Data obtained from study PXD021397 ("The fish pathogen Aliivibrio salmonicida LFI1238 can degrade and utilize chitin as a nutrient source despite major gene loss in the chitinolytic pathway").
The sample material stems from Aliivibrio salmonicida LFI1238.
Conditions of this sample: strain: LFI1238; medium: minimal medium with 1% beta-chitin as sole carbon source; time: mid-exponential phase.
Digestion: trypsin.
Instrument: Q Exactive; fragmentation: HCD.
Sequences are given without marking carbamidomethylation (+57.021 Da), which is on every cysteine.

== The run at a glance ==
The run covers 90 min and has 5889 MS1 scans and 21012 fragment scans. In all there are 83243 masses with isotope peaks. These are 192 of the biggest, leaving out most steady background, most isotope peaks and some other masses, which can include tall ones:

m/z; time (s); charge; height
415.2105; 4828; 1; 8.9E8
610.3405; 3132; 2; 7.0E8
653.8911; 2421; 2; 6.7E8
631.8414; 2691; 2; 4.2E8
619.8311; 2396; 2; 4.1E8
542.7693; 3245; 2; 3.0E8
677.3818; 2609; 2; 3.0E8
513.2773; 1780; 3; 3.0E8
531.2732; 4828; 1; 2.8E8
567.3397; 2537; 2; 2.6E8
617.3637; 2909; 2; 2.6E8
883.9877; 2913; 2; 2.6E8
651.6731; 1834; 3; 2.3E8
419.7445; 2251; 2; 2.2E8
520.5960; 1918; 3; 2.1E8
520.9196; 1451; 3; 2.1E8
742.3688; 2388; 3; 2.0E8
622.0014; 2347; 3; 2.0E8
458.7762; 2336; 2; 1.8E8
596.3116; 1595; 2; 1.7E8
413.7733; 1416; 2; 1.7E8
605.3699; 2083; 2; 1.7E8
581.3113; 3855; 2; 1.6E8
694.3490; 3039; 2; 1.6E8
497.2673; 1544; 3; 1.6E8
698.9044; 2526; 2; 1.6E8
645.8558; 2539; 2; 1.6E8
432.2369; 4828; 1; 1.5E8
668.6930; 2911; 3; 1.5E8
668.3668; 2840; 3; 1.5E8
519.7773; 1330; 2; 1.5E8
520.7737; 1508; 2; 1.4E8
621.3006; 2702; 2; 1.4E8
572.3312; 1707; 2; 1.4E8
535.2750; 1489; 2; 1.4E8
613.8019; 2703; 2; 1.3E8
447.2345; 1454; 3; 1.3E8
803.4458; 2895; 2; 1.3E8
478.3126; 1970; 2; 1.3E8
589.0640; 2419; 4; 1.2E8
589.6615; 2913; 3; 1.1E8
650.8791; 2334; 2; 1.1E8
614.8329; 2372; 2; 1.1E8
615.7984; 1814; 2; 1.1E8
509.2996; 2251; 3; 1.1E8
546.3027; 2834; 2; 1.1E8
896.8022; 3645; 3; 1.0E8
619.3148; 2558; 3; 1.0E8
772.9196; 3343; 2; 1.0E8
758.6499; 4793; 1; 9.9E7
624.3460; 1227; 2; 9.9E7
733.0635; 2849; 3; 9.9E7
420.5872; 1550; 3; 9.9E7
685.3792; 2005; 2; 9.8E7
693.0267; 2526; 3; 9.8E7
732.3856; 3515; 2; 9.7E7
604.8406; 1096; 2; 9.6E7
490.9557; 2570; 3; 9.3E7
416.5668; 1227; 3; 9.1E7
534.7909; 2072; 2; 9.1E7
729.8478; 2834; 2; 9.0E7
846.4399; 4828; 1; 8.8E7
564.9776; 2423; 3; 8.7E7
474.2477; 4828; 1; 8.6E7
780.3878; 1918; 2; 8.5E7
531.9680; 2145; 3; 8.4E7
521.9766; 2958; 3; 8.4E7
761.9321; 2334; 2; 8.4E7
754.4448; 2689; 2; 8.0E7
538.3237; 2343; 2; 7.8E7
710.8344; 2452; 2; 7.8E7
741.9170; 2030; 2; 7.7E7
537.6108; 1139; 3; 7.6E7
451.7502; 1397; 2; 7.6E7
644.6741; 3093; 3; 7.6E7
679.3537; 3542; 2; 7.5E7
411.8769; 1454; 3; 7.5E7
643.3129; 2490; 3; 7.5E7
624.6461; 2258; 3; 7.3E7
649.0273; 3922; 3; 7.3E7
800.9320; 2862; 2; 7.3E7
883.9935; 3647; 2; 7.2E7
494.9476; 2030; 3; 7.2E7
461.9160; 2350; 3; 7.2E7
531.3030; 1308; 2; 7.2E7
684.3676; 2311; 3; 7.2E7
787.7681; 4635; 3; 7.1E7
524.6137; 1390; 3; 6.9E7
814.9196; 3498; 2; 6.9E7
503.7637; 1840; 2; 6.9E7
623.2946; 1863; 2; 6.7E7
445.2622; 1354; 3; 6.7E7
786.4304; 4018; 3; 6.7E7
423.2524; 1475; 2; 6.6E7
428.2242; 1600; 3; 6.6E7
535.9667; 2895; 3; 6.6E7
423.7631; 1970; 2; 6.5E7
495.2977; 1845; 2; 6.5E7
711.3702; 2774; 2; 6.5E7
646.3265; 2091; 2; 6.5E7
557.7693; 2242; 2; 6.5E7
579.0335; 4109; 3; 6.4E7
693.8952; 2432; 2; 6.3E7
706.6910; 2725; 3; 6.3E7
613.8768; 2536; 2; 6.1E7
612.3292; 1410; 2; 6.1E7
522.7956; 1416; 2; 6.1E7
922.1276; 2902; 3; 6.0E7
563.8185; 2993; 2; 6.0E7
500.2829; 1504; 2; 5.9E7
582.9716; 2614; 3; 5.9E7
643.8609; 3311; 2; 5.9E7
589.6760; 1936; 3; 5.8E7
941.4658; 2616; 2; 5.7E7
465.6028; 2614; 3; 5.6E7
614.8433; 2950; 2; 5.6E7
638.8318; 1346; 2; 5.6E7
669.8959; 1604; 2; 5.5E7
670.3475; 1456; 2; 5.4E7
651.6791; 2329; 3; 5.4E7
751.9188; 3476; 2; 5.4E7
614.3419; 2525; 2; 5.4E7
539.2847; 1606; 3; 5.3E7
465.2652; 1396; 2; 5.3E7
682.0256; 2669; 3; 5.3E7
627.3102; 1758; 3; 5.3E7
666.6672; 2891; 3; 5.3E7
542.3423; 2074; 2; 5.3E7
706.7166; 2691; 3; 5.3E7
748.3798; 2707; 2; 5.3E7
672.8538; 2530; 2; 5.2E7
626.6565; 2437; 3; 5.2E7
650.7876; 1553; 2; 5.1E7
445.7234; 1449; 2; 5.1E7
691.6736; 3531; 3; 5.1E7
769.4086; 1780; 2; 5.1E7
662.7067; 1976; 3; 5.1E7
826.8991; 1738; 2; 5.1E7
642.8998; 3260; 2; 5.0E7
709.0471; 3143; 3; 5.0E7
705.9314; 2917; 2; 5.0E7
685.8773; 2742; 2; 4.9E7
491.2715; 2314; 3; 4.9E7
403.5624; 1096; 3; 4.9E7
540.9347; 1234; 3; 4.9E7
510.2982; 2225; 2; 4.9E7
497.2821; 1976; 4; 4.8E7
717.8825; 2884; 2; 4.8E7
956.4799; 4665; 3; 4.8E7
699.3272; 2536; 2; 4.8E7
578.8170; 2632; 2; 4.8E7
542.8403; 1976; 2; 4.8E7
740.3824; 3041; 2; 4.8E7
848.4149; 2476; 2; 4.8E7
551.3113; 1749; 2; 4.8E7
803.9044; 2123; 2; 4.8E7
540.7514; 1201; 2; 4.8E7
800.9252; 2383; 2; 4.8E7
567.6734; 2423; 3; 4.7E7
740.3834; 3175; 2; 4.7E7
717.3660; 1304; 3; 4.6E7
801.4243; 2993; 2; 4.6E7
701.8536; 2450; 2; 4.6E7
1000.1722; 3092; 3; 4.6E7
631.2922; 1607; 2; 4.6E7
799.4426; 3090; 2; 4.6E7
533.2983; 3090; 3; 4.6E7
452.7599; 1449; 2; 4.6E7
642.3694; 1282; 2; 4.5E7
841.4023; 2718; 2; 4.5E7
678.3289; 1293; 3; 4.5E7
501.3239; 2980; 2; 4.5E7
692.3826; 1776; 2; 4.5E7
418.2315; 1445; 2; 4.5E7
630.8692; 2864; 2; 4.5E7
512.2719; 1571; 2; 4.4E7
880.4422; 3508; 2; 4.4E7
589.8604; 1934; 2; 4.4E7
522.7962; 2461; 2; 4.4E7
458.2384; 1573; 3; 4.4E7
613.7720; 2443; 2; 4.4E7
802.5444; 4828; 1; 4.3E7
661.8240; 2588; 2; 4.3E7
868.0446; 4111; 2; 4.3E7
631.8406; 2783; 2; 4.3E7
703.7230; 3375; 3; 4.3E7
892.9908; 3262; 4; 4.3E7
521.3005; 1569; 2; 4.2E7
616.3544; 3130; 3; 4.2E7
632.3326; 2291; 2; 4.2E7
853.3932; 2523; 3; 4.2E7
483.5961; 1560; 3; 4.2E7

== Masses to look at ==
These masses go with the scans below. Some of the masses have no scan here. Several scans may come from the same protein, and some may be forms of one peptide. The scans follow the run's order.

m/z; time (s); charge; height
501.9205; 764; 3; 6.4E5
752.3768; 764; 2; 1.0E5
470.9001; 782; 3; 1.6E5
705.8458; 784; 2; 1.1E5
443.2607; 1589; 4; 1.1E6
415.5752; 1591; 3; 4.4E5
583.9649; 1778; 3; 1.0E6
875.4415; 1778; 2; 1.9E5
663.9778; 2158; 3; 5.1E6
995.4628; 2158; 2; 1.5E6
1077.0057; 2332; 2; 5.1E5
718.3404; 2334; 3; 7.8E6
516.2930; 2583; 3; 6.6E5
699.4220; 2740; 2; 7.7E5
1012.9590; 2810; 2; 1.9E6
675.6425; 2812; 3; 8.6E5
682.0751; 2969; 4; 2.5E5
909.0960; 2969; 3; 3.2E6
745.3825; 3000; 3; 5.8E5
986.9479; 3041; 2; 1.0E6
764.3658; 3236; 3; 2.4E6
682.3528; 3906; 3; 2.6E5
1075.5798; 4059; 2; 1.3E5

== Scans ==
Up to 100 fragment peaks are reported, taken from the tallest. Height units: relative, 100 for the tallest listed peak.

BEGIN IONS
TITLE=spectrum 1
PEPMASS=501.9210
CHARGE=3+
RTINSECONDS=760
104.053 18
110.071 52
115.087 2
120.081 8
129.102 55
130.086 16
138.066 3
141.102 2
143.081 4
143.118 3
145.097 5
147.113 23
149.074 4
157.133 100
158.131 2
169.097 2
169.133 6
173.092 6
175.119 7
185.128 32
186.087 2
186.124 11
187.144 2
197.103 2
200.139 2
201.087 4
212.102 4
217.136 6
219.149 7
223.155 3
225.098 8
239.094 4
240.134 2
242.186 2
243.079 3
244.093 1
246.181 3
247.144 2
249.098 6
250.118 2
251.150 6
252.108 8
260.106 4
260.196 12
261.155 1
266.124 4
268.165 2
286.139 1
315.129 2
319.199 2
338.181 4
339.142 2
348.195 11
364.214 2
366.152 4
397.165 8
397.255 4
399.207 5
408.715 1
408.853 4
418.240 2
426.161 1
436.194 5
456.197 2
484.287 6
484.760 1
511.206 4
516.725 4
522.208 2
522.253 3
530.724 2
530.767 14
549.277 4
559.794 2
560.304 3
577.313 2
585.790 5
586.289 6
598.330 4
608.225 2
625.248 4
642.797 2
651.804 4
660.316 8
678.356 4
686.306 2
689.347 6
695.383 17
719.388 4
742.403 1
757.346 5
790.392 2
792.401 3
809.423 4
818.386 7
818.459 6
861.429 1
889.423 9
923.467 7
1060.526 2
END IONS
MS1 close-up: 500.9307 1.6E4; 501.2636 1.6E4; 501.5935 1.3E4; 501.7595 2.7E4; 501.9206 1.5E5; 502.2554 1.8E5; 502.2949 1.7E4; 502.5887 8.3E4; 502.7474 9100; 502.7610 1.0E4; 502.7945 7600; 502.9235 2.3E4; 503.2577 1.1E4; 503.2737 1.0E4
Marked peaks:
m/z 104.053: immonium M
m/z 110.071: immonium H
m/z 129.102: y1-H2O
m/z 130.086: y1-NH3
m/z 147.113: y1
m/z 157.133: a2
m/z 185.128: b2
m/z 197.103: int. SH-CO
m/z 212.102: int. NP
m/z 223.155: int. HI-CO
m/z 225.098: int. SH
m/z 242.186: y2-H2O
m/z 251.150: int. HI
m/z 252.108: int. HN
m/z 260.106: int. MQ
m/z 260.196: y2
m/z 266.124: int. QH
m/z 338.181: int. SHI
m/z 339.142: int. NSH
m/z 348.195: y6^2
m/z 366.152: int. HNN
m/z 397.165: int. MQH
m/z 397.255: y3
m/z 436.194: int. PNSH
m/z 484.287: y4
m/z 511.206: int. MQHN
m/z 522.253: y9-NH3^2
m/z 530.767: y9^2
m/z 549.277: int. PNSHI
m/z 585.790: y10-H2O^2
m/z 586.289: y10-NH3^2
m/z 598.330: y5
m/z 651.804: y11-NH3^2
m/z 660.316: y11^2
m/z 678.356: y6-NH3
m/z 695.383: y6
m/z 792.401: y7-NH3
m/z 809.423: y7
m/z 923.467: y8
m/z 1060.526: y9
Suggested sequence: ALMQHNNPNSHIK (very strong)

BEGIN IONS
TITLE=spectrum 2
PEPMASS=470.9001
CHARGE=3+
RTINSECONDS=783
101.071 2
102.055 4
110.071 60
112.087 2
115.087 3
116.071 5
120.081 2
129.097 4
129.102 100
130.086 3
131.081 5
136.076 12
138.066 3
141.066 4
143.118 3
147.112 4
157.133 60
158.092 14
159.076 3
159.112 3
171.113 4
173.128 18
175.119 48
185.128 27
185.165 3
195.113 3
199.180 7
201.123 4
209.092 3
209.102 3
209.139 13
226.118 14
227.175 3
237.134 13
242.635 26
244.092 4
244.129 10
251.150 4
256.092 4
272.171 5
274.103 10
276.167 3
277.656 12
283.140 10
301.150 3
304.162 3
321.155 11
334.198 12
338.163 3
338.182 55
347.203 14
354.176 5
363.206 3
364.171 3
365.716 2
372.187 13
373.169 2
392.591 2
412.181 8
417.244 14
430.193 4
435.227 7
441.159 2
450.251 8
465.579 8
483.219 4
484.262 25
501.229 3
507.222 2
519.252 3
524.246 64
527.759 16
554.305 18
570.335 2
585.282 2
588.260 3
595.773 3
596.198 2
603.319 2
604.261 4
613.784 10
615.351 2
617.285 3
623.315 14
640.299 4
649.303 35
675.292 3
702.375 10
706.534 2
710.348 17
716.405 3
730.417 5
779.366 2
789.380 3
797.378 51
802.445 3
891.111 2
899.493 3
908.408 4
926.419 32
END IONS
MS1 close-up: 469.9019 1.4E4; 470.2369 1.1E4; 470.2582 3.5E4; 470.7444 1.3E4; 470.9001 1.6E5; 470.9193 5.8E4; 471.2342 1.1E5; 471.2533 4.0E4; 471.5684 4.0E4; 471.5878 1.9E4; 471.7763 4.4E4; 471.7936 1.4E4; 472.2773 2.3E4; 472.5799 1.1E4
Marked peaks:
m/z 102.055: immonium E
m/z 112.087: immonium R-NH3
m/z 136.076: immonium Y
m/z 157.133: a2
m/z 158.092: y1-NH3
m/z 175.119: y1
m/z 185.128: b2
m/z 244.092: int. AGD
m/z 244.129: int. DK
m/z 301.150: int. GDK
m/z 321.155: y2-NH3
m/z 338.182: y2
m/z 372.187: int. AGDK
m/z 373.169: int. DKE
m/z 430.193: int. GDKE
m/z 507.222: y4-NH3
m/z 519.252: y9-NH3^2
m/z 524.246: y4
m/z 527.759: y9^2
m/z 613.784: y11^2
m/z 623.315: y5
m/z 640.299: y12-H2O^2
m/z 649.303: y12^2
m/z 710.348: y6
m/z 779.366: y7-H2O
m/z 797.378: y7
m/z 908.408: y8-H2O
m/z 926.419: y8
Suggested sequence: IAGDKESSVGEYR (very strong)

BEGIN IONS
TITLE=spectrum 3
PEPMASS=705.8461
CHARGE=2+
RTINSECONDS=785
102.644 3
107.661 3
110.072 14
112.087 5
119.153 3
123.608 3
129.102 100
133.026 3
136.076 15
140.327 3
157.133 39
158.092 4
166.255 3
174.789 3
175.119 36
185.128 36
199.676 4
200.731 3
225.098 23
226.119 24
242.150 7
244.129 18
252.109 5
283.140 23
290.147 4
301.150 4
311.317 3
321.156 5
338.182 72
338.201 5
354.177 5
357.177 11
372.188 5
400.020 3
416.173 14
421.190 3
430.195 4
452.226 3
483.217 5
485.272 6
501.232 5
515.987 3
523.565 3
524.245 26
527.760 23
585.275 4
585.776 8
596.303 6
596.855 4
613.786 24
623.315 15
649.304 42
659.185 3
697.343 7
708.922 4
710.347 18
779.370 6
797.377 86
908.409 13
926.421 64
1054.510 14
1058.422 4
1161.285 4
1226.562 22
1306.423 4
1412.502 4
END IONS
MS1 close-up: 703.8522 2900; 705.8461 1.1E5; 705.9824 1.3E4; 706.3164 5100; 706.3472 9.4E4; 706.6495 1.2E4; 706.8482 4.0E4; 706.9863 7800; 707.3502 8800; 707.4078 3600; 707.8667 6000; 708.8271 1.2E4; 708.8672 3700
Same neutral mass as scan 2, at another charge and at about the same time. Shared peaks include scan 2's y4, y5, y6, y7, y8, y9^2, y11^2 and y12^2.
Marked peaks:
m/z 112.087: immonium R-NH3
m/z 136.076: immonium Y
m/z 157.133: a2
m/z 158.092: y1-NH3
m/z 175.119: y1
m/z 185.128: b2
m/z 242.150: b3
m/z 244.129: int. DK
m/z 301.150: int. GDK
m/z 321.156: y2-NH3
m/z 338.182: y2
m/z 357.177: b4
m/z 372.188: int. AGDK
m/z 430.195: int. GDKE
m/z 485.272: b5
m/z 524.245: y4
m/z 527.760: y9^2
m/z 585.275: y10^2
m/z 596.303: b6-H2O
m/z 613.786: y11^2
m/z 623.315: y5
m/z 649.304: y12^2
m/z 710.347: y6
m/z 779.370: y7-H2O
m/z 797.377: y7
m/z 908.409: y8-H2O
m/z 926.421: y8
m/z 1054.510: y9
m/z 1226.562: y11
Suggested sequence: IAGDKESSVGEYR (very strong)

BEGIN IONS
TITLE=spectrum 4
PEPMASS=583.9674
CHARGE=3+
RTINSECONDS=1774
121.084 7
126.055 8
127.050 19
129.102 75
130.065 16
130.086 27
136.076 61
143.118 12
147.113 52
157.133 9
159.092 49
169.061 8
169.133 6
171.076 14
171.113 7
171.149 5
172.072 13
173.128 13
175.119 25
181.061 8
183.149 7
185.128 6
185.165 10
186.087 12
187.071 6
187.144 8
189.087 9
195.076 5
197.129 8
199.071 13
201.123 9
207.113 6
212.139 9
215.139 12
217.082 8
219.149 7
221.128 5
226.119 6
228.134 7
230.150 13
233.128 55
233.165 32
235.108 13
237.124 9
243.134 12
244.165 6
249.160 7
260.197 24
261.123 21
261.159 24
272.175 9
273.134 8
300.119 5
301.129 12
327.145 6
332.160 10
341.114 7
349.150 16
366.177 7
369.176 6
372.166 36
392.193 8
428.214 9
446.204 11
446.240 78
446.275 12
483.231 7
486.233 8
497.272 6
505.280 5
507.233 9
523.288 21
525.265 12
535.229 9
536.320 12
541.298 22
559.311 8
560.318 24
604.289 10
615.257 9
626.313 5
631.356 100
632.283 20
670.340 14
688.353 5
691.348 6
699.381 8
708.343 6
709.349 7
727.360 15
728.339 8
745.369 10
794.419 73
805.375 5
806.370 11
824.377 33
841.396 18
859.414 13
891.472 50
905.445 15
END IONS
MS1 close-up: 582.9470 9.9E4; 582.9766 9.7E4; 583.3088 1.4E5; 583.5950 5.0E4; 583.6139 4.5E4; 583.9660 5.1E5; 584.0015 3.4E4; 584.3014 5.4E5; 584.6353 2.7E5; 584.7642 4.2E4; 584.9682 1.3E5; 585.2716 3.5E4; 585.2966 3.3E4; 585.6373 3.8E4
Marked peaks:
m/z 129.102: y1-H2O
m/z 130.086: y1-NH3
m/z 136.076: immonium Y
m/z 147.113: y1
m/z 159.092: immonium W
m/z 169.061: int. EG-H2O
m/z 172.072: int. GN
m/z 186.087: int. AN
m/z 187.071: int. EG
m/z 189.087: a2
m/z 199.071: b2-H2O
m/z 207.113: int. YA-CO
m/z 212.139: int. TK-H2O
m/z 215.139: int. LE-CO
m/z 217.082: b2
m/z 230.150: int. TK
m/z 233.128: int. PY-CO
m/z 235.108: int. YA
m/z 243.134: int. LE
m/z 260.197: y2
m/z 261.123: int. PY
m/z 273.134: int. NW-CO
m/z 300.119: b3-H2O
m/z 301.129: int. NW
m/z 332.160: int. PYA
m/z 349.150: int. YAN
m/z 372.166: int. ANW
m/z 428.214: b4-H2O
m/z 446.204: int. NPYA
m/z 446.240: y7^2
m/z 446.275: y3
m/z 535.229: int. YANW
m/z 541.298: b5-H2O
m/z 559.311: b5
m/z 560.318: y4
m/z 631.356: y5
m/z 632.283: int. PYANW
m/z 670.340: b6-H2O
m/z 688.353: b6
m/z 727.360: b7-H2O
m/z 728.339: b7-NH3
m/z 745.369: b7
m/z 794.419: y6
m/z 841.396: b8-H2O
m/z 859.414: b8
m/z 891.472: y7
Suggested sequence: ESTKLEGNPYANWIK (very strong)

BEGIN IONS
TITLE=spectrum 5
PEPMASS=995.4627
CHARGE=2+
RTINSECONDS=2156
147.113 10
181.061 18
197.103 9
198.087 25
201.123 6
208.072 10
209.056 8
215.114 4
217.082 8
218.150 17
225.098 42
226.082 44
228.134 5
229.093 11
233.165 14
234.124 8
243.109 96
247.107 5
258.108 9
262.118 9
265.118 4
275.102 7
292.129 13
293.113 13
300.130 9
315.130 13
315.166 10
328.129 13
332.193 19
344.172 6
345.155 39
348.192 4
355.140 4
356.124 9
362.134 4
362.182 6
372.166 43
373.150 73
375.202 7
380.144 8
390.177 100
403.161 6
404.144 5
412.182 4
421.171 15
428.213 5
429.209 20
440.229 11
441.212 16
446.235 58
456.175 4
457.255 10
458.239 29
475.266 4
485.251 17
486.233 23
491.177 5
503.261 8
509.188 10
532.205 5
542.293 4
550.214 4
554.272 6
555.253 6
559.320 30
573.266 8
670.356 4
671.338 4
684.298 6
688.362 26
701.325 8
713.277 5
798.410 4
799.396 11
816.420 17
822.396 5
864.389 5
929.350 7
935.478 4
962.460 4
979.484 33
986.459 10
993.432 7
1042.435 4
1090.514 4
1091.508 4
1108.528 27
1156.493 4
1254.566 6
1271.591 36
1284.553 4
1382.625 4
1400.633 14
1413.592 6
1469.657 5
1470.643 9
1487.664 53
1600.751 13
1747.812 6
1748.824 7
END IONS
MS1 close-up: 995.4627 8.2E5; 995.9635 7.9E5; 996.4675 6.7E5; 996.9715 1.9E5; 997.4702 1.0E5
Marked peaks:
m/z 147.113: y1
m/z 201.123: y2-NH3
m/z 215.114: a2
m/z 217.082: int. SE
m/z 218.150: y2
m/z 225.098: b2-H2O
m/z 226.082: b2-NH3
m/z 228.134: int. IN
m/z 229.093: int. NN
m/z 234.124: int. NF-CO
m/z 243.109: b2
m/z 258.108: int. QE
m/z 262.118: int. NF
m/z 265.118: int. EY-CO
m/z 275.102: int. EY-H2O
m/z 292.129: int. YQ
m/z 293.113: int. EY
m/z 300.130: int. NNA
m/z 315.166: y3-NH3
m/z 332.193: y3
m/z 348.192: int. FIS
m/z 362.134: int. SEY-H2O
m/z 362.182: a3
m/z 372.166: b3-H2O
m/z 373.150: b3-NH3
m/z 375.202: int. NFI
m/z 380.144: int. SEY
m/z 390.177: b3
m/z 403.161: int. EYQ-H2O
m/z 421.171: int. EYQ
m/z 429.209: y4-NH3
m/z 446.235: y4
m/z 456.175: int. YEY
m/z 475.266: a4
m/z 485.251: b4-H2O
m/z 486.233: b4-NH3
m/z 503.261: b4
m/z 509.188: int. SEYE
m/z 542.293: y5-NH3
m/z 550.214: int. EYQE
m/z 559.320: y5
m/z 573.266: b5-NH3
m/z 670.356: y6-H2O
m/z 671.338: y6-NH3
m/z 688.362: y6
m/z 701.325: b6-H2O
m/z 798.410: y7-H2O
m/z 799.396: y7-NH3
m/z 816.420: y7
m/z 864.389: b7-H2O
m/z 962.460: y8-NH3
m/z 979.484: y8
m/z 986.459: precursor-H2O^2
m/z 993.432: b8-H2O
m/z 1090.514: y9-H2O
m/z 1091.508: y9-NH3
m/z 1108.528: y9
m/z 1156.493: b9-H2O
m/z 1254.566: y10-NH3
m/z 1271.591: y10
m/z 1284.553: b10-H2O
m/z 1382.625: y11-H2O
m/z 1400.633: y11
m/z 1413.592: b11-H2O
m/z 1469.657: y12-H2O
m/z 1470.643: y12-NH3
m/z 1487.664: y12
m/z 1600.751: y13
m/z 1747.812: y14
m/z 1748.824: y14 isotope
Suggested sequence: QNFISEYEYQEINNAK (very strong)

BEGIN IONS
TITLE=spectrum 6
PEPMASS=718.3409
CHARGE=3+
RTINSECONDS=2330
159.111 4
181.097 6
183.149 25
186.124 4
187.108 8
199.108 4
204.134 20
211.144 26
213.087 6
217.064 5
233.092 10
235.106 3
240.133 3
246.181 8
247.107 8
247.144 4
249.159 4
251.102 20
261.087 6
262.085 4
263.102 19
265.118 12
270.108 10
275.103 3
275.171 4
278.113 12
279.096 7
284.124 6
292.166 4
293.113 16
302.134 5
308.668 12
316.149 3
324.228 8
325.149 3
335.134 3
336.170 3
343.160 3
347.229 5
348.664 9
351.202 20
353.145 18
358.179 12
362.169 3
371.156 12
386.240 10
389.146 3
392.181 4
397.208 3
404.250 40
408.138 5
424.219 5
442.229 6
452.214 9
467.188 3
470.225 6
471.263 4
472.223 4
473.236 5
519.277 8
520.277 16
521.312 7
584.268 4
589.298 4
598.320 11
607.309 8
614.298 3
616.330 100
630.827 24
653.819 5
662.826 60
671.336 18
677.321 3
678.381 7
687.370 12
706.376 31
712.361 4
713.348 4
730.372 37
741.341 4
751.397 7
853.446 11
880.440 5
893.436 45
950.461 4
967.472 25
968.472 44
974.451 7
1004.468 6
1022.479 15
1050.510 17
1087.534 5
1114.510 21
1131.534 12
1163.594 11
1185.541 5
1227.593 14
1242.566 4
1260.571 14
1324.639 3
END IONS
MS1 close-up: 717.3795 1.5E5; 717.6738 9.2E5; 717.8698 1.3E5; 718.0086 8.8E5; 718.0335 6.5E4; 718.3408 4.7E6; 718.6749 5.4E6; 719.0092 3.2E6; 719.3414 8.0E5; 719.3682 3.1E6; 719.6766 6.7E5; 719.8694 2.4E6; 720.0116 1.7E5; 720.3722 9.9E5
Marked peaks:
m/z 159.111: int. SV-CO
m/z 187.108: int. SV
m/z 213.087: int. PD
m/z 235.106: int. FD-CO
m/z 246.181: y2
m/z 247.144: int. VF
m/z 251.102: int. DY-CO
m/z 263.102: int. FD
m/z 265.118: int. YE-CO
m/z 270.108: int. PDG
m/z 275.103: int. YE-H2O
m/z 278.113: int. YN
m/z 279.096: int. DY
m/z 284.124: int. DSV-H2O
m/z 292.166: b2
m/z 293.113: int. YE
m/z 302.134: int. DSV
m/z 308.668: y6^2
m/z 316.149: int. LDS
m/z 347.229: y3
m/z 362.169: int. VFD
m/z 371.156: int. PDGT
m/z 386.240: y4-H2O
m/z 392.181: int. YLD
m/z 404.250: y4
m/z 408.138: int. DYE
m/z 470.225: int. PDGTV
m/z 519.277: y5
m/z 520.277: b4
m/z 584.268: y10-H2O^2
m/z 589.298: b5-H2O
m/z 598.320: y6-H2O
m/z 607.309: b5
m/z 616.330: y6
m/z 678.381: a6
m/z 706.376: b6
m/z 712.361: y7-H2O
m/z 713.348: y7-NH3
m/z 730.372: y7
m/z 853.446: b7
m/z 893.436: y8
m/z 950.461: b8-H2O
m/z 968.472: b8
m/z 1004.468: y9-H2O
m/z 1022.479: y9
m/z 1114.510: b9-NH3
m/z 1131.534: b9
m/z 1185.541: y10
m/z 1242.566: b10-H2O
m/z 1260.571: b10
Suggested sequence: KYLDSVFDYEYNPDGTVK (very strong)

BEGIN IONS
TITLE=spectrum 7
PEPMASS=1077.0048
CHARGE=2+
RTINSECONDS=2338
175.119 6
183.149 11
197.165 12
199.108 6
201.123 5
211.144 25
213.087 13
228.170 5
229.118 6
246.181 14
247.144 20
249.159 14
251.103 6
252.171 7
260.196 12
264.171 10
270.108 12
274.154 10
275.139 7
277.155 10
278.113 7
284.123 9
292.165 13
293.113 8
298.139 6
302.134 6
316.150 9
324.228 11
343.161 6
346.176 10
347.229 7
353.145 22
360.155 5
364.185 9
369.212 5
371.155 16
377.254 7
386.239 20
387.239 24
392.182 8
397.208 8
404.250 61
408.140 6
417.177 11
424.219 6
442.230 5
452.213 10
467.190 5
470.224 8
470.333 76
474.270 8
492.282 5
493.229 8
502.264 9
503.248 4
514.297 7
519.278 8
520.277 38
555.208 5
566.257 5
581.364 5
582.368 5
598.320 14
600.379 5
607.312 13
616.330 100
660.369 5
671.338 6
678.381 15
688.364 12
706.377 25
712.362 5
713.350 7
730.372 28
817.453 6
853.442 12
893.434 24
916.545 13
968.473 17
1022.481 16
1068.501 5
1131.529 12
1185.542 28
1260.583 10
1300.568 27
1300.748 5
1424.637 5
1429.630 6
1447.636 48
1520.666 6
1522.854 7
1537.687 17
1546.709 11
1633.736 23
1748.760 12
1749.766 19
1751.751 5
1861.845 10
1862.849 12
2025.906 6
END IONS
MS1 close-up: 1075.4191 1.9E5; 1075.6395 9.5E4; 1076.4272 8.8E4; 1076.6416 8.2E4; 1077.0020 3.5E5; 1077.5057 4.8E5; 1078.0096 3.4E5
The same neutral mass as scan 6, in a different charge state and at about the same time. Shared peaks include scan 6's y3, y4, y5, y6, y7, y8, y9 and y10.
Marked peaks:
m/z 201.123: int. TV
m/z 213.087: int. PD
m/z 228.170: y2-H2O
m/z 229.118: int. LD
m/z 246.181: y2
m/z 247.144: int. VF
m/z 249.159: int. YL-CO
m/z 264.171: a2
m/z 270.108: int. PDG
m/z 274.154: b2-H2O
m/z 275.139: b2-NH3
m/z 277.155: int. YL
m/z 278.113: int. YN
m/z 284.123: int. DSV-H2O
m/z 292.165: b2
m/z 293.113: int. YE
m/z 298.139: int. LDS-H2O
m/z 302.134: int. DSV
m/z 316.150: int. LDS
m/z 347.229: y3
m/z 371.155: int. PDGT
m/z 377.254: a3
m/z 386.239: y4-H2O
m/z 387.239: b3-H2O
m/z 392.182: int. YLD
m/z 404.250: y4
m/z 408.140: int. DYE
m/z 470.224: int. PDGTV
m/z 492.282: a4
m/z 502.264: b4-H2O
m/z 503.248: b4-NH3
m/z 519.278: y5
m/z 520.277: b4
m/z 555.208: int. FDYE
m/z 598.320: y6-H2O
m/z 607.312: b5
m/z 616.330: y6
m/z 678.381: a6
m/z 688.364: b6-H2O
m/z 706.377: b6
m/z 712.362: y7-H2O
m/z 713.350: y7-NH3
m/z 730.372: y7
m/z 853.442: b7
m/z 893.434: y8
m/z 968.473: b8
m/z 1022.481: y9
m/z 1068.501: precursor-NH3^2
m/z 1131.529: b9
m/z 1185.542: y10
m/z 1260.583: b10
m/z 1300.568: y11
m/z 1429.630: y12-H2O
m/z 1447.636: y12
m/z 1520.666: b12-NH3
m/z 1537.687: b12
m/z 1546.709: y13
m/z 1633.736: y14
m/z 1748.760: y15
m/z 1749.766: b14
m/z 1861.845: y16
m/z 1862.849: y16 isotope
Suggested sequence: KYLDSVFDYEYNPDGTVK (very strong)

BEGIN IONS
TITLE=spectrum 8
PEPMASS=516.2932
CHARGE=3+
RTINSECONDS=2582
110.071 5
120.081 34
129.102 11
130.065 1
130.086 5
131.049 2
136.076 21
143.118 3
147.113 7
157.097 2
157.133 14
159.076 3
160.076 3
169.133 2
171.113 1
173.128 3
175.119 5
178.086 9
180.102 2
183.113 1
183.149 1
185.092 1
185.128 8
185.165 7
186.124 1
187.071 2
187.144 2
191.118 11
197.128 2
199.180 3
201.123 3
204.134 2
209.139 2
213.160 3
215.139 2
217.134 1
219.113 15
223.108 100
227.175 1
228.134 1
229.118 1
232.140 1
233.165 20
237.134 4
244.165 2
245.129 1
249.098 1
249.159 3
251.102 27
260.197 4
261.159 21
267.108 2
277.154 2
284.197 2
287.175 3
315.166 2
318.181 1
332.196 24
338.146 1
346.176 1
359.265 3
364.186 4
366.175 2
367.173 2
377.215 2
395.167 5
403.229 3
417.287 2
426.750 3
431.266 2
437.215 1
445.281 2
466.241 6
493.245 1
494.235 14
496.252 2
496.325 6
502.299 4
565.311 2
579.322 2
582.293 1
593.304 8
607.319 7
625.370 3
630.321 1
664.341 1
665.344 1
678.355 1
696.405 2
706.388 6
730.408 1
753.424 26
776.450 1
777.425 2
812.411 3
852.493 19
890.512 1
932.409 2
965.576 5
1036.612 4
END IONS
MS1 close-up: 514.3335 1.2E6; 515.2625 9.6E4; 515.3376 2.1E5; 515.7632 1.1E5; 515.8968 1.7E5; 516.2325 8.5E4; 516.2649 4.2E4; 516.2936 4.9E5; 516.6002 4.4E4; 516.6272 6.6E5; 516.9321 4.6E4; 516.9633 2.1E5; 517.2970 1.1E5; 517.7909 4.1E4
Marked peaks:
m/z 110.071: immonium H
m/z 120.081: immonium F
m/z 129.102: y1-H2O
m/z 130.086: y1-NH3
m/z 136.076: immonium Y
m/z 147.113: y1
m/z 157.097: int. VG
m/z 157.133: int. AI-CO
m/z 185.128: int. AI
m/z 185.165: int. IV-CO
m/z 191.118: int. FA-CO
m/z 209.139: int. HV-CO
m/z 213.160: int. IV
m/z 219.113: int. FA
m/z 223.108: a2
m/z 228.134: int. VGA
m/z 233.165: int. LF-CO
m/z 237.134: int. HV
m/z 249.098: int. EH-H2O
m/z 249.159: int. YL-CO
m/z 251.102: b2
m/z 260.197: y2
m/z 261.159: int. LF
m/z 267.108: int. EH
m/z 277.154: int. YL
m/z 284.197: int. AIV
m/z 332.196: int. LFA
m/z 338.146: int. AEH
m/z 346.176: b3-H2O
m/z 359.265: y3
m/z 364.186: b3
m/z 366.175: int. EHV
m/z 377.215: y7^2
m/z 395.167: int. GAEH
m/z 426.750: y8^2
m/z 431.266: int. FAIV
m/z 437.215: int. AEHV
m/z 445.281: int. LFAI
m/z 493.245: b4-H2O
m/z 496.325: y4
m/z 582.293: b5
m/z 625.370: y5
m/z 696.405: y6
m/z 753.424: y7
m/z 852.493: y8
m/z 965.576: y9
m/z 1036.612: y10
Suggested sequence: SYLFAIVGAEHVLK (very strong)

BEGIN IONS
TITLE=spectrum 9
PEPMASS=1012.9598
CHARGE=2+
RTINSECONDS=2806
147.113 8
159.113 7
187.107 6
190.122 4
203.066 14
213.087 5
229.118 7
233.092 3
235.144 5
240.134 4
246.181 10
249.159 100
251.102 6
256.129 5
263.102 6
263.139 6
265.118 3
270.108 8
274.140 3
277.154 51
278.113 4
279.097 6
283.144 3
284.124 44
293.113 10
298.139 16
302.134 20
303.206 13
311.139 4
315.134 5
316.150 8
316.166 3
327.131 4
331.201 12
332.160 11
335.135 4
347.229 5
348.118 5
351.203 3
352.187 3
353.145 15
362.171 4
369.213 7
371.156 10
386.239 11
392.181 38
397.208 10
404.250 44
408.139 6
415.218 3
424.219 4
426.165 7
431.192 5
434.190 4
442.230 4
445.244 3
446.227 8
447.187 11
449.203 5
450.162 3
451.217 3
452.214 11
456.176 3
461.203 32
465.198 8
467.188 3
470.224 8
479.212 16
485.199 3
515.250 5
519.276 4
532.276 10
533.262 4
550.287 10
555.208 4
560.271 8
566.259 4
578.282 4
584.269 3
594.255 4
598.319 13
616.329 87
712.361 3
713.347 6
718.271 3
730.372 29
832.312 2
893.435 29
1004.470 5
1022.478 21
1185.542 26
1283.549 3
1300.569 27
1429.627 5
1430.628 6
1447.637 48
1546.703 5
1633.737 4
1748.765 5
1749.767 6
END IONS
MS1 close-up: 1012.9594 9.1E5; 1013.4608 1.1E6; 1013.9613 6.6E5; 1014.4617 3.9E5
Relative to scan 7, the neutral mass is about 128.09 Da lighter. Shared peaks include that scan's y8, y9, y10, y11, y12, y13, y14 and y15. Shifted by that mass: scan 7's b4 to 392.181 (b3 here), b5 to 479.212 (b4 here), b6 to 578.282 (b5 here).
Marked peaks:
m/z 147.113: y1
m/z 159.113: int. SV-CO
m/z 187.107: int. SV
m/z 203.066: int. DS
m/z 213.087: int. PD
m/z 229.118: int. LD
m/z 246.181: y2
m/z 249.159: a2
m/z 251.102: int. DY-CO
m/z 263.102: int. FD
m/z 265.118: int. YE-CO
m/z 270.108: int. PDG
m/z 277.154: b2
m/z 278.113: int. YN
m/z 279.097: int. DY
m/z 284.124: int. DSV-H2O
m/z 293.113: int. YE
m/z 298.139: int. LDS-H2O
m/z 302.134: int. DSV
m/z 316.150: int. LDS
m/z 327.131: int. NPD
m/z 347.229: y3
m/z 362.171: int. VFD
m/z 371.156: int. PDGT
m/z 386.239: y4-H2O
m/z 392.181: b3
m/z 404.250: y4
m/z 408.139: int. DYE
m/z 415.218: int. LDSV
m/z 426.165: int. FDY
m/z 449.203: int. DSVF
m/z 451.217: a4
m/z 456.176: int. YEY
m/z 461.203: b4-H2O
m/z 470.224: int. PDGTV
m/z 479.212: b4
m/z 519.276: y5
m/z 550.287: a5
m/z 555.208: int. FDYE
m/z 560.271: b5-H2O
m/z 578.282: b5
m/z 584.269: y10-H2O^2
m/z 598.319: y6-H2O
m/z 616.329: y6
m/z 712.361: y7-H2O
m/z 713.347: y7-NH3
m/z 730.372: y7
m/z 893.435: y8
m/z 1004.470: y9-H2O
m/z 1022.478: y9
m/z 1185.542: y10
m/z 1283.549: y11-NH3
m/z 1300.569: y11
m/z 1429.627: y12-H2O
m/z 1430.628: y12-H2O isotope
m/z 1447.637: y12
m/z 1546.703: y13
m/z 1633.737: y14
m/z 1748.765: y15
m/z 1749.767: y15 isotope
Suggested sequence: YLDSVFDYEYNPDGTVK (very strong)

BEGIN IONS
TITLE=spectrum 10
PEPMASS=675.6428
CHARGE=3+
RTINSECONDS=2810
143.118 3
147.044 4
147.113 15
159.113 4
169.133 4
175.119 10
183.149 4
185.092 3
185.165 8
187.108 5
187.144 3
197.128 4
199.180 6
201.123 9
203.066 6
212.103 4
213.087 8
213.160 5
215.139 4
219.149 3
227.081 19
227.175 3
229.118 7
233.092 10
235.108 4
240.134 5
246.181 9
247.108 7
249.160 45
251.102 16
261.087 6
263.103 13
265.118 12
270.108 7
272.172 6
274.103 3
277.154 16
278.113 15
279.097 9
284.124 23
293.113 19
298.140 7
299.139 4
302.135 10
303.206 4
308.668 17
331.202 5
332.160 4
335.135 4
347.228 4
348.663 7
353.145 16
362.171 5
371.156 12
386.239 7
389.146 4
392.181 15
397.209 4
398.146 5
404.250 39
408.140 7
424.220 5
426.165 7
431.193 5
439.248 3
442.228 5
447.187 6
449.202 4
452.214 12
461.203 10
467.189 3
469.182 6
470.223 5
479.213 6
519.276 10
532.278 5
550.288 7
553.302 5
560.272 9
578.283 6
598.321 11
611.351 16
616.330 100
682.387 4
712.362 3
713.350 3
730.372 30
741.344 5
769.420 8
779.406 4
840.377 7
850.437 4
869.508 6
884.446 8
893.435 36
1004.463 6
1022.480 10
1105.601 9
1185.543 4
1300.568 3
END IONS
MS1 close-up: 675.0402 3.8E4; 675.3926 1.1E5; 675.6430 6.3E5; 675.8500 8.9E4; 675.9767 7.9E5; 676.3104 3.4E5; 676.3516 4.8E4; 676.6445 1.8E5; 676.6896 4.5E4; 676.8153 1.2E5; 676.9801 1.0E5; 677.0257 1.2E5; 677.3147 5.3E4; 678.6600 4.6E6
Same neutral mass as scan 9, in a different charge state and at about the same time. Recurring here: that scan's y4, y5, y6, y7, y8, y9, y10 and y11.
Marked peaks:
m/z 147.113: y1
m/z 159.113: int. SV-CO
m/z 185.092: int. PD-CO
m/z 187.108: int. SV
m/z 201.123: int. TV
m/z 203.066: int. DS
m/z 212.103: int. NP
m/z 213.087: int. PD
m/z 229.118: int. LD
m/z 235.108: int. FD-CO
m/z 246.181: y2
m/z 249.160: a2
m/z 251.102: int. DY-CO
m/z 263.103: int. FD
m/z 265.118: int. YE-CO
m/z 270.108: int. PDG
m/z 274.103: int. DGT
m/z 277.154: b2
m/z 278.113: int. YN
m/z 279.097: int. DY
m/z 284.124: int. DSV-H2O
m/z 293.113: int. YE
m/z 302.135: int. DSV
m/z 308.668: y6^2
m/z 347.228: y3
m/z 362.171: int. VFD
m/z 371.156: int. PDGT
m/z 386.239: y4-H2O
m/z 392.181: b3
m/z 404.250: y4
m/z 408.140: int. DYE
m/z 426.165: int. FDY
m/z 449.202: int. DSVF
m/z 461.203: b4-H2O
m/z 470.223: int. PDGTV
m/z 479.213: b4
m/z 519.276: y5
m/z 550.288: a5
m/z 560.272: b5-H2O
m/z 578.283: b5
m/z 598.321: y6-H2O
m/z 616.330: y6
m/z 712.362: y7-H2O
m/z 713.350: y7-NH3
m/z 730.372: y7
m/z 840.377: b7
m/z 893.435: y8
m/z 1004.463: y9-H2O
m/z 1022.480: y9
m/z 1185.543: y10
m/z 1300.568: y11
Suggested sequence: YLDSVFDYEYNPDGTVK (very strong)

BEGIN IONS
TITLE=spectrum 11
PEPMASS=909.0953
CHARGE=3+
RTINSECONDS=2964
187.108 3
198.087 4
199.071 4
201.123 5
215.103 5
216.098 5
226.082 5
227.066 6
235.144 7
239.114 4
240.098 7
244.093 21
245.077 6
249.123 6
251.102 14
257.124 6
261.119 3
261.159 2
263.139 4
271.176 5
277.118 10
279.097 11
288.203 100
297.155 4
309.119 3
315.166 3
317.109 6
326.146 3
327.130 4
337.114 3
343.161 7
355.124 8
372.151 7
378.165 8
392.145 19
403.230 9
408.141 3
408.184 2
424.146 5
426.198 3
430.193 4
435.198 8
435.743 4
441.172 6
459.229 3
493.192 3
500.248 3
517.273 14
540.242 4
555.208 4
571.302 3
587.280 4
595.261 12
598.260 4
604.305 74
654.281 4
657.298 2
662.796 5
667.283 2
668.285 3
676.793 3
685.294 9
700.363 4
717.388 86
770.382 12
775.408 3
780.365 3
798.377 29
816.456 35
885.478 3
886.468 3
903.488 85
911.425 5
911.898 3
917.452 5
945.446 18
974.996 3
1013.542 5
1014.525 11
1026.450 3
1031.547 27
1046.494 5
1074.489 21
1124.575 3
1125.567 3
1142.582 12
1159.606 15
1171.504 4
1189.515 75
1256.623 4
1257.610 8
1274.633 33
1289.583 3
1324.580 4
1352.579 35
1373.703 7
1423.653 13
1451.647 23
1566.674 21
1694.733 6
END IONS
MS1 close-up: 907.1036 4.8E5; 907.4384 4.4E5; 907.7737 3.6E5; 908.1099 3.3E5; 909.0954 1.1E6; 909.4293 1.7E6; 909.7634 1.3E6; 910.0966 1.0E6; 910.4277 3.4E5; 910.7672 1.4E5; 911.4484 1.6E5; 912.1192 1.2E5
Marked peaks:
m/z 187.108: int. SV
m/z 198.087: int. QS-H2O
m/z 201.123: int. SI
m/z 215.103: int. VD
m/z 216.098: int. QS
m/z 227.066: int. ED-H2O
m/z 235.144: int. YV-CO
m/z 244.093: int. DQ
m/z 245.077: int. ED
m/z 249.123: int. FE-CO
m/z 251.102: a2
m/z 257.124: int. QQ
m/z 261.159: int. IF
m/z 263.139: int. YV
m/z 271.176: y2-NH3
m/z 277.118: int. FE
m/z 279.097: b2
m/z 288.203: y2
m/z 297.155: int. QSV-H2O
m/z 315.166: int. QSV
m/z 317.109: int. SND
m/z 343.161: int. VDQ
m/z 372.151: int. DQQ
m/z 378.165: int. DYV
m/z 392.145: int. FED
m/z 403.230: y3
m/z 408.141: int. EDY
m/z 430.193: int. ISND
m/z 435.198: b3
m/z 493.192: int. DYVD
m/z 500.248: y4-NH3
m/z 517.273: y4
m/z 555.208: int. FEDY
m/z 571.302: y10-H2O^2
m/z 587.280: y5-NH3
m/z 595.261: b9^2
m/z 598.260: b4
m/z 604.305: y5
m/z 657.298: a5
m/z 667.283: b5-H2O
m/z 668.285: b10-NH3^2
m/z 676.793: b10^2
m/z 685.294: b5
m/z 700.363: y6-NH3
m/z 717.388: y6
m/z 770.382: a6
m/z 780.365: b6-H2O
m/z 798.377: b6
m/z 816.456: y7
m/z 885.478: y8-H2O
m/z 886.468: y8-NH3
m/z 903.488: y8
m/z 911.898: b14^2
m/z 917.452: a7
m/z 945.446: b7
m/z 1013.542: y9-H2O
m/z 1014.525: y9-NH3
m/z 1031.547: y9
m/z 1046.494: a8
m/z 1074.489: b8
m/z 1142.582: y10-NH3
m/z 1159.606: y10
m/z 1171.504: b9-H2O
m/z 1189.515: b9
m/z 1256.623: y11-H2O
m/z 1257.610: y11-NH3
m/z 1274.633: y11
m/z 1324.580: a10
m/z 1352.579: b10
m/z 1373.703: y12
m/z 1423.653: a11
m/z 1451.647: b11
m/z 1566.674: b12
m/z 1694.733: b13
Suggested sequence: YDRYSIFEDYVDQQSVISNDLR (very strong)

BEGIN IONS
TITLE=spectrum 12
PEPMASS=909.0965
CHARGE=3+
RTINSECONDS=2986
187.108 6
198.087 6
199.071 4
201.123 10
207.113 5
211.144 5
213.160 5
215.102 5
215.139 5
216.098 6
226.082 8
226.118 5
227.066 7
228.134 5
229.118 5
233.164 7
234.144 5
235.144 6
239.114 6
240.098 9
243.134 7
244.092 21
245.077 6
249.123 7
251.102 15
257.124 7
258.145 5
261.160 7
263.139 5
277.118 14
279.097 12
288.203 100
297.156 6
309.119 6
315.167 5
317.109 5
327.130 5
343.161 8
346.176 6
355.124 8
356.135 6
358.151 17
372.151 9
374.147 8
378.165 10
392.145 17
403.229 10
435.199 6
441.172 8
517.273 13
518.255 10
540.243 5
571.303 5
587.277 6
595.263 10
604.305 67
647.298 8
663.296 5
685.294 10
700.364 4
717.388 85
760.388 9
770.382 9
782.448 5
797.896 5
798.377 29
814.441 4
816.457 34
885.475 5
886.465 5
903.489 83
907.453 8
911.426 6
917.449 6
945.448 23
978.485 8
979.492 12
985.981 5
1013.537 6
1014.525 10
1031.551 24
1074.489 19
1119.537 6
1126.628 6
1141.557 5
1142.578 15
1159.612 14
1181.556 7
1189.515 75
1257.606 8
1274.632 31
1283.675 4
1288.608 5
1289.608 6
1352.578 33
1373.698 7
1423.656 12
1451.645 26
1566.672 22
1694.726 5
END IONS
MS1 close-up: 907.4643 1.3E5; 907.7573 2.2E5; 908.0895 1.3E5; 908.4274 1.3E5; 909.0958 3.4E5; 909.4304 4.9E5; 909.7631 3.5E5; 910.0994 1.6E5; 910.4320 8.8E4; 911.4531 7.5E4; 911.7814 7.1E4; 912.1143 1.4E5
The same precursor as scan 11 and at about the same time. Shared peaks include that scan's y5, y6, y7, y8, y9, y10, y11 and y12.
Marked peaks:
m/z 187.108: int. SV
m/z 198.087: int. QS-H2O
m/z 201.123: int. SI
m/z 213.160: int. VI
m/z 215.102: int. VD
m/z 216.098: int. QS
m/z 227.066: int. ED-H2O
m/z 229.118: int. DL
m/z 233.164: int. IF-CO
m/z 235.144: int. YV-CO
m/z 244.092: int. DQ
m/z 245.077: int. ED
m/z 249.123: int. FE-CO
m/z 251.102: a2
m/z 257.124: int. QQ
m/z 261.160: int. IF
m/z 263.139: int. YV
m/z 277.118: int. FE
m/z 279.097: b2
m/z 288.203: y2
m/z 297.156: int. QSV-H2O
m/z 315.167: int. QSV
m/z 317.109: int. SND
m/z 343.161: int. VDQ
m/z 372.151: int. DQQ
m/z 378.165: int. DYV
m/z 392.145: int. FED
m/z 403.229: y3
m/z 435.199: b3
m/z 517.273: y4
m/z 571.303: y10-H2O^2
m/z 587.277: y5-NH3
m/z 595.263: b9^2
m/z 604.305: y5
m/z 685.294: b5
m/z 700.364: y6-NH3
m/z 717.388: y6
m/z 770.382: a6
m/z 798.377: b6
m/z 816.457: y7
m/z 885.475: y8-H2O
m/z 886.465: y8-NH3
m/z 903.489: y8
m/z 917.449: a7
m/z 945.448: b7
m/z 1013.537: y9-H2O
m/z 1014.525: y9-NH3
m/z 1031.551: y9
m/z 1074.489: b8
m/z 1142.578: y10-NH3
m/z 1159.612: y10
m/z 1189.515: b9
m/z 1257.606: y11-NH3
m/z 1274.632: y11
m/z 1352.578: b10
m/z 1373.698: y12
m/z 1423.656: a11
m/z 1451.645: b11
m/z 1566.672: b12
m/z 1694.726: b13
Suggested sequence: YDRYSIFEDYVDQQSVISNDLR (very strong)

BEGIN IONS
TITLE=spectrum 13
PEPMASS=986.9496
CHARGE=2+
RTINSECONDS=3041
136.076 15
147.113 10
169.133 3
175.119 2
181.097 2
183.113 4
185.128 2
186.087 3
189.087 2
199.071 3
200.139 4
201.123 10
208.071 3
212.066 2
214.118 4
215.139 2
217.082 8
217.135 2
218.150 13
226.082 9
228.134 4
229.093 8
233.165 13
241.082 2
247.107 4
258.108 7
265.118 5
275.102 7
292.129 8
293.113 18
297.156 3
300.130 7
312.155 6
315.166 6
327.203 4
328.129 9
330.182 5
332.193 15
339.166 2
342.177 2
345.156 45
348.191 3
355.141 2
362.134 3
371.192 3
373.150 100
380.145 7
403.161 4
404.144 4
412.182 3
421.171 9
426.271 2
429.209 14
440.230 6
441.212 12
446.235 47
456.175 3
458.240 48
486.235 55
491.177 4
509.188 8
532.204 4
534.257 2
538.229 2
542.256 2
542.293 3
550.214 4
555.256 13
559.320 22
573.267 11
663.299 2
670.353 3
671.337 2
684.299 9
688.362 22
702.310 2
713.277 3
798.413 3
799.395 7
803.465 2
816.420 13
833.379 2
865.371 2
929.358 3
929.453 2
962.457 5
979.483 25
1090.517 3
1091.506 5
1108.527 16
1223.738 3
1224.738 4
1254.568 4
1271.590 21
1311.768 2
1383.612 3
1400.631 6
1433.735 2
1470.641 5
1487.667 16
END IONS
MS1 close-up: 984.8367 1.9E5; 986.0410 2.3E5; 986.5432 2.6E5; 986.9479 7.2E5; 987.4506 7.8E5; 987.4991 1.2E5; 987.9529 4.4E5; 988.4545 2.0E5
Relative to scan 5, the neutral mass is about 17.03 Da lighter. The peaks in common include scan 5's y5, y6, y7, y8, y9, y10, y11 and y12. Moved by the same mass: that scan's b2 to 226.082, b3 to 373.150, b4 to 486.235.
Marked peaks:
m/z 136.076: immonium Y
m/z 147.113: y1
m/z 186.087: int. NA
m/z 189.087: int. SE-CO
m/z 199.071: int. SE-H2O
m/z 200.139: y2-H2O
m/z 201.123: y2-NH3
m/z 208.071: b2-H2O
m/z 217.082: int. SE
m/z 218.150: y2
m/z 226.082: b2
m/z 228.134: int. IN
m/z 229.093: int. NN
m/z 258.108: int. QE
m/z 265.118: int. EY-CO
m/z 275.102: int. EY-H2O
m/z 292.129: int. YQ
m/z 293.113: int. EY
m/z 300.130: int. NNA
m/z 315.166: y3-NH3
m/z 330.182: int. FIS-H2O
m/z 332.193: y3
m/z 342.177: int. INN
m/z 345.156: a3
m/z 348.191: int. FIS
m/z 355.141: b3-H2O
m/z 362.134: int. SEY-H2O
m/z 371.192: int. QEI
m/z 373.150: b3
m/z 380.145: int. SEY
m/z 403.161: int. EYQ-H2O
m/z 421.171: int. EYQ
m/z 429.209: y4-NH3
m/z 446.235: y4
m/z 456.175: int. YEY
m/z 458.240: a4
m/z 486.235: b4
m/z 509.188: int. SEYE
m/z 534.257: int. YQEI
m/z 542.293: y5-NH3
m/z 550.214: int. EYQE
m/z 555.256: b5-H2O
m/z 559.320: y5
m/z 573.267: b5
m/z 670.353: y6-H2O
m/z 671.337: y6-NH3
m/z 684.299: b6-H2O
m/z 688.362: y6
m/z 702.310: b6
m/z 798.413: y7-H2O
m/z 799.395: y7-NH3
m/z 816.420: y7
m/z 865.371: b7
m/z 962.457: y8-NH3
m/z 979.483: y8
m/z 1090.517: y9-H2O
m/z 1091.506: y9-NH3
m/z 1108.527: y9
m/z 1254.568: y10-NH3
m/z 1271.590: y10
m/z 1383.612: y11-NH3
m/z 1400.631: y11
m/z 1470.641: y12-NH3
m/z 1487.667: y12
Suggested sequence: [-17.0265]-QNFISEYEYQEINNAK (very strong)

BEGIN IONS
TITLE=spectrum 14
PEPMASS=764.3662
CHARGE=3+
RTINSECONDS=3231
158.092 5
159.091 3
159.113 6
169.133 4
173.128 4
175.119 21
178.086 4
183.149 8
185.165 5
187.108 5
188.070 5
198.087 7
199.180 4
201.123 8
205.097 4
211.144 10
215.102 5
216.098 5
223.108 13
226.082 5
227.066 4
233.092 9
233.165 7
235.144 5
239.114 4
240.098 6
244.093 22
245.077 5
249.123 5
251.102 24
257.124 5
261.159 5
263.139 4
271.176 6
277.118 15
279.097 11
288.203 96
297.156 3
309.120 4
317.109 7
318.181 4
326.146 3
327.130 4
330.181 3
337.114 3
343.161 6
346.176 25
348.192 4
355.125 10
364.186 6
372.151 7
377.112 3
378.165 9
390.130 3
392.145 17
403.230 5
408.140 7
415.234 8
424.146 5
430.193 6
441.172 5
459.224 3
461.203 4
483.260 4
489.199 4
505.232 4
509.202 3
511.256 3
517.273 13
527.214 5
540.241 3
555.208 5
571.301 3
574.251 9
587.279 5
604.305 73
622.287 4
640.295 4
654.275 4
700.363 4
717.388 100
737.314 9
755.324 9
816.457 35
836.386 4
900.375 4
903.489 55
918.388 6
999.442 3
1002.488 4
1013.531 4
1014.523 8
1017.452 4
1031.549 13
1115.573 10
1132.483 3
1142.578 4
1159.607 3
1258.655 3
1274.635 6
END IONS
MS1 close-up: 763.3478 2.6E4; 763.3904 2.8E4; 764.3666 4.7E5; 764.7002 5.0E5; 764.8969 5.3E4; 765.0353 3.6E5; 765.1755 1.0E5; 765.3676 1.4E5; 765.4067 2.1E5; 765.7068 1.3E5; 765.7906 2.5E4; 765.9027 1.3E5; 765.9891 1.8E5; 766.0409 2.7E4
Relative to scan 11, this peptide measures about 434.19 Da lighter. Recurring here: that scan's y4, y5, y6, y7, y8, y9, y10 and y11. Moved by the same mass: that scan's b5 to 251.102 (b2 here), b6 to 364.186 (b3 here), b7 to 511.256 (b4 here), b8 to 640.295 (b5 here), b9 to 755.324 (b6 here).
Marked peaks:
m/z 158.092: y1-NH3
m/z 159.113: int. SV-CO
m/z 173.128: int. SI-CO
m/z 175.119: y1
m/z 187.108: int. SV
m/z 198.087: int. QS-H2O
m/z 201.123: int. SI
m/z 215.102: int. VD
m/z 216.098: int. QS
m/z 223.108: a2
m/z 227.066: int. ED-H2O
m/z 233.092: b2-H2O
m/z 233.165: int. IF-CO
m/z 235.144: int. YV-CO
m/z 244.093: int. DQ
m/z 245.077: int. ED
m/z 249.123: int. FE-CO
m/z 251.102: b2
m/z 257.124: int. QQ
m/z 261.159: int. IF
m/z 263.139: int. YV
m/z 271.176: y2-NH3
m/z 277.118: int. FE
m/z 279.097: int. DY
m/z 288.203: y2
m/z 317.109: int. SND
m/z 330.181: int. SIF-H2O
m/z 343.161: int. VDQ
m/z 346.176: b3-H2O
m/z 348.192: int. SIF
m/z 364.186: b3
m/z 372.151: int. DQQ
m/z 378.165: int. DYV
m/z 390.130: int. EDY-H2O
m/z 392.145: int. FED
m/z 403.230: y3
m/z 408.140: int. EDY
m/z 430.193: int. ISND
m/z 483.260: a4
m/z 505.232: int. IFED
m/z 511.256: b4
m/z 517.273: y4
m/z 555.208: int. FEDY
m/z 571.301: y10-H2O^2
m/z 587.279: y5-NH3
m/z 604.305: y5
m/z 622.287: b5-H2O
m/z 640.295: b5
m/z 700.363: y6-NH3
m/z 717.388: y6
m/z 737.314: b6-H2O
m/z 755.324: b6
m/z 816.457: y7
m/z 900.375: b7-H2O
m/z 903.489: y8
m/z 918.388: b7
m/z 999.442: b8-H2O
m/z 1013.531: y9-H2O
m/z 1014.523: y9-NH3
m/z 1017.452: b8
m/z 1031.549: y9
m/z 1132.483: b9
m/z 1142.578: y10-NH3
m/z 1159.607: y10
m/z 1274.635: y11
Suggested sequence: YSIFEDYVDQQSVISNDLR (very strong)

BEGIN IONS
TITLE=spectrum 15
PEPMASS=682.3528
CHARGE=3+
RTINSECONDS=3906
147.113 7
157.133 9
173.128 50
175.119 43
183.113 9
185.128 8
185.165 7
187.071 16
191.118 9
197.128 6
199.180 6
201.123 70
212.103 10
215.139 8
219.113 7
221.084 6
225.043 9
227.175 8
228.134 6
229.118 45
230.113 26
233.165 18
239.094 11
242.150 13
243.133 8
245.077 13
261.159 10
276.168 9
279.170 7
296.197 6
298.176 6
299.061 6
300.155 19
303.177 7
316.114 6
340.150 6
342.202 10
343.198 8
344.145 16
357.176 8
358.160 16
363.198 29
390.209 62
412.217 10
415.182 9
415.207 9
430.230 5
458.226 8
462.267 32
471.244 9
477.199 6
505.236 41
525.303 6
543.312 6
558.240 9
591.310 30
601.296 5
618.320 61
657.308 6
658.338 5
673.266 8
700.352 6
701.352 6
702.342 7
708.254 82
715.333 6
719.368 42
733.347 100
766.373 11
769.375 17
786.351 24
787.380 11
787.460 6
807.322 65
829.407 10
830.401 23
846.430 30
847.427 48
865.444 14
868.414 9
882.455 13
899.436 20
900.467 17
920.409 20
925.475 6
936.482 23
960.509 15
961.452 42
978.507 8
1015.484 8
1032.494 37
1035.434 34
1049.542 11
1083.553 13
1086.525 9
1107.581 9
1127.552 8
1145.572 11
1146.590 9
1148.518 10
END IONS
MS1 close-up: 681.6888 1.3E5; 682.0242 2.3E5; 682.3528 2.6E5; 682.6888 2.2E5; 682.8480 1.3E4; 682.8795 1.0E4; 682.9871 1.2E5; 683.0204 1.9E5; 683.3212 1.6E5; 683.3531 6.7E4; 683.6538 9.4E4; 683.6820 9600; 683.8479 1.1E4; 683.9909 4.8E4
Marked peaks:
m/z 173.128: a2
m/z 175.119: y1
m/z 183.113: b2-H2O
m/z 201.123: b2
m/z 300.155: int. LAD
m/z 303.177: y2
m/z 340.150: int. LDE-H2O
m/z 342.202: int. IDL
m/z 343.198: int. ITQ
m/z 344.145: int. DID
m/z 357.176: int. QLD
m/z 358.160: int. LDE
m/z 390.209: y3
m/z 412.217: b4-H2O
m/z 415.182: int. ADID
m/z 415.207: y7-NH3^2
m/z 430.230: b4
m/z 458.226: int. TQLD
m/z 471.244: int. LDEL
m/z 505.236: y4
m/z 525.303: b5-H2O
m/z 543.312: b5
m/z 601.296: y5-NH3
m/z 618.320: y5
m/z 658.338: b6
m/z 715.333: y6-H2O
m/z 733.347: y6
m/z 769.375: b7-H2O
m/z 787.380: b7
m/z 829.407: y7-NH3
m/z 846.430: y7
m/z 882.455: b8-H2O
m/z 900.467: b8
m/z 961.452: y8
m/z 1032.494: y9
m/z 1145.572: y10
Suggested sequence: SITQLDELLADIDLDSQR (very strong)
Another precursor seems to contribute: FKIDDFVAFLQQEVSTR [z=3] - b2 276.168, y3 363.198, y4 462.267, y5 591.310, y6 719.368, b6 766.373, y7 847.427, b7 865.444, b8 936.482, y8 960.509, b9 1083.553, y9 1107.581

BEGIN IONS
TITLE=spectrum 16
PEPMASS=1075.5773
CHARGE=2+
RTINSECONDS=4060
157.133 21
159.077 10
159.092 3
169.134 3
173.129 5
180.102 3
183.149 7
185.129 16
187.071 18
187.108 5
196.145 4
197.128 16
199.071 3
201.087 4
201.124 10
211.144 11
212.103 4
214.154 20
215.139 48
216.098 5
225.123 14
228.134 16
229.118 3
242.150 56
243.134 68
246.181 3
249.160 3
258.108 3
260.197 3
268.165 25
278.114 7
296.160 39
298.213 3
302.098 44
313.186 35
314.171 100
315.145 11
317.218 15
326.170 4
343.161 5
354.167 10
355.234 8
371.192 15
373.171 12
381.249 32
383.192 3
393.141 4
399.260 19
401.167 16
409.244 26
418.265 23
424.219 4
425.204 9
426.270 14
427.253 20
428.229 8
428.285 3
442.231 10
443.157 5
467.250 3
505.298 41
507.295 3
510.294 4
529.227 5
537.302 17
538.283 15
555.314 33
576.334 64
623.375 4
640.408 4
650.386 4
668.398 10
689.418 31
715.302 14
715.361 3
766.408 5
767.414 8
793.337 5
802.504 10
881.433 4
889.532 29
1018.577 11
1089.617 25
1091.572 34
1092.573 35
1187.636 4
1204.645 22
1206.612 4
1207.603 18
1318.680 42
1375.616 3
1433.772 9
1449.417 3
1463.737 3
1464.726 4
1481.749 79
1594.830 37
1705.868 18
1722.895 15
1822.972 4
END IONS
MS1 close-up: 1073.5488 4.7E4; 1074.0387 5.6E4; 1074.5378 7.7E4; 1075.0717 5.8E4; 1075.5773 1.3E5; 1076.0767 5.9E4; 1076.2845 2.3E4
Marked peaks: none made
Suggested sequence: unknown
Seems to contain ions of: DADVQWIIDPLDGTTNFVK [z=2] - b2 187.071, y2 246.181, b3 302.098, b4 401.167, y4 507.295, b5 529.227, b6 715.302, y7 766.408, y8 881.433, y10 1091.572

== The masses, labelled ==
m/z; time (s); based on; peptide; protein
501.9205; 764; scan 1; ALMQHNNPNSHIK; Exported protein (B6ESN2)
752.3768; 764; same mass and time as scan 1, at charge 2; ALMQHNNPNSHIK; Exported protein (B6ESN2)
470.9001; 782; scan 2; IAGDKESSVGEYR; Exported protein (B6ESN2)
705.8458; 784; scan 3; IAGDKESSVGEYR; Exported protein (B6ESN2)
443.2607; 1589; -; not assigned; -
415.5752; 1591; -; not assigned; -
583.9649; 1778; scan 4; ESTKLEGNPYANWIK; Aminopyrimidine aminohydrolase (B6ERB3)
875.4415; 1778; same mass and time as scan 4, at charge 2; ESTKLEGNPYANWIK; Aminopyrimidine aminohydrolase (B6ERB3)
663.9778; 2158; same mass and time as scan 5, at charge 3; QNFISEYEYQEINNAK; Exported protein (B6ESN2)
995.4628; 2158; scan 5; QNFISEYEYQEINNAK; Exported protein (B6ESN2)
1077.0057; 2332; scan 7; KYLDSVFDYEYNPDGTVK; Exported protein (B6ESN2)
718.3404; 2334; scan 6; KYLDSVFDYEYNPDGTVK; Exported protein (B6ESN2)
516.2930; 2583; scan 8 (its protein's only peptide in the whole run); SYLFAIVGAEHVLK; ubiG (rests on one peptide)
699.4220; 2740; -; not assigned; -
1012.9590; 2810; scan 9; YLDSVFDYEYNPDGTVK; Exported protein (B6ESN2)
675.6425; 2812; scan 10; YLDSVFDYEYNPDGTVK; Exported protein (B6ESN2)
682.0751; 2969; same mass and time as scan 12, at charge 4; YDRYSIFEDYVDQQSVISNDLR; Exported protein (B6ESN2)
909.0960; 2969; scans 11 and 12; YDRYSIFEDYVDQQSVISNDLR; Exported protein (B6ESN2)
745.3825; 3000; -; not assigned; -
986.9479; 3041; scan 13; [-17.0265]-QNFISEYEYQEINNAK; Exported protein (B6ESN2)
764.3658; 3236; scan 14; YSIFEDYVDQQSVISNDLR; Exported protein (B6ESN2)
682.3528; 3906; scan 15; SITQLDELLADIDLDSQR; Aminopyrimidine aminohydrolase (B6ERB3)
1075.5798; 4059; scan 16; not assigned; -

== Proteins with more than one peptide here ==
- Scans 1, 2, 3, 5, 6, 7, 9, 10, 11, 12, 13 and 14: 7 peptides of Exported protein (VSAL_II0969, B6ESN2). These scans cover residues 21-42, 49-61, 72-89, 93-105 and 109-124 of its 321 residues.
- Scans 4 and 15: 2 peptides of Aminopyrimidine aminohydrolase (VSAL_II0490, B6ERB3). These scans cover residues 149-163 and 177-194 of its 220 residues.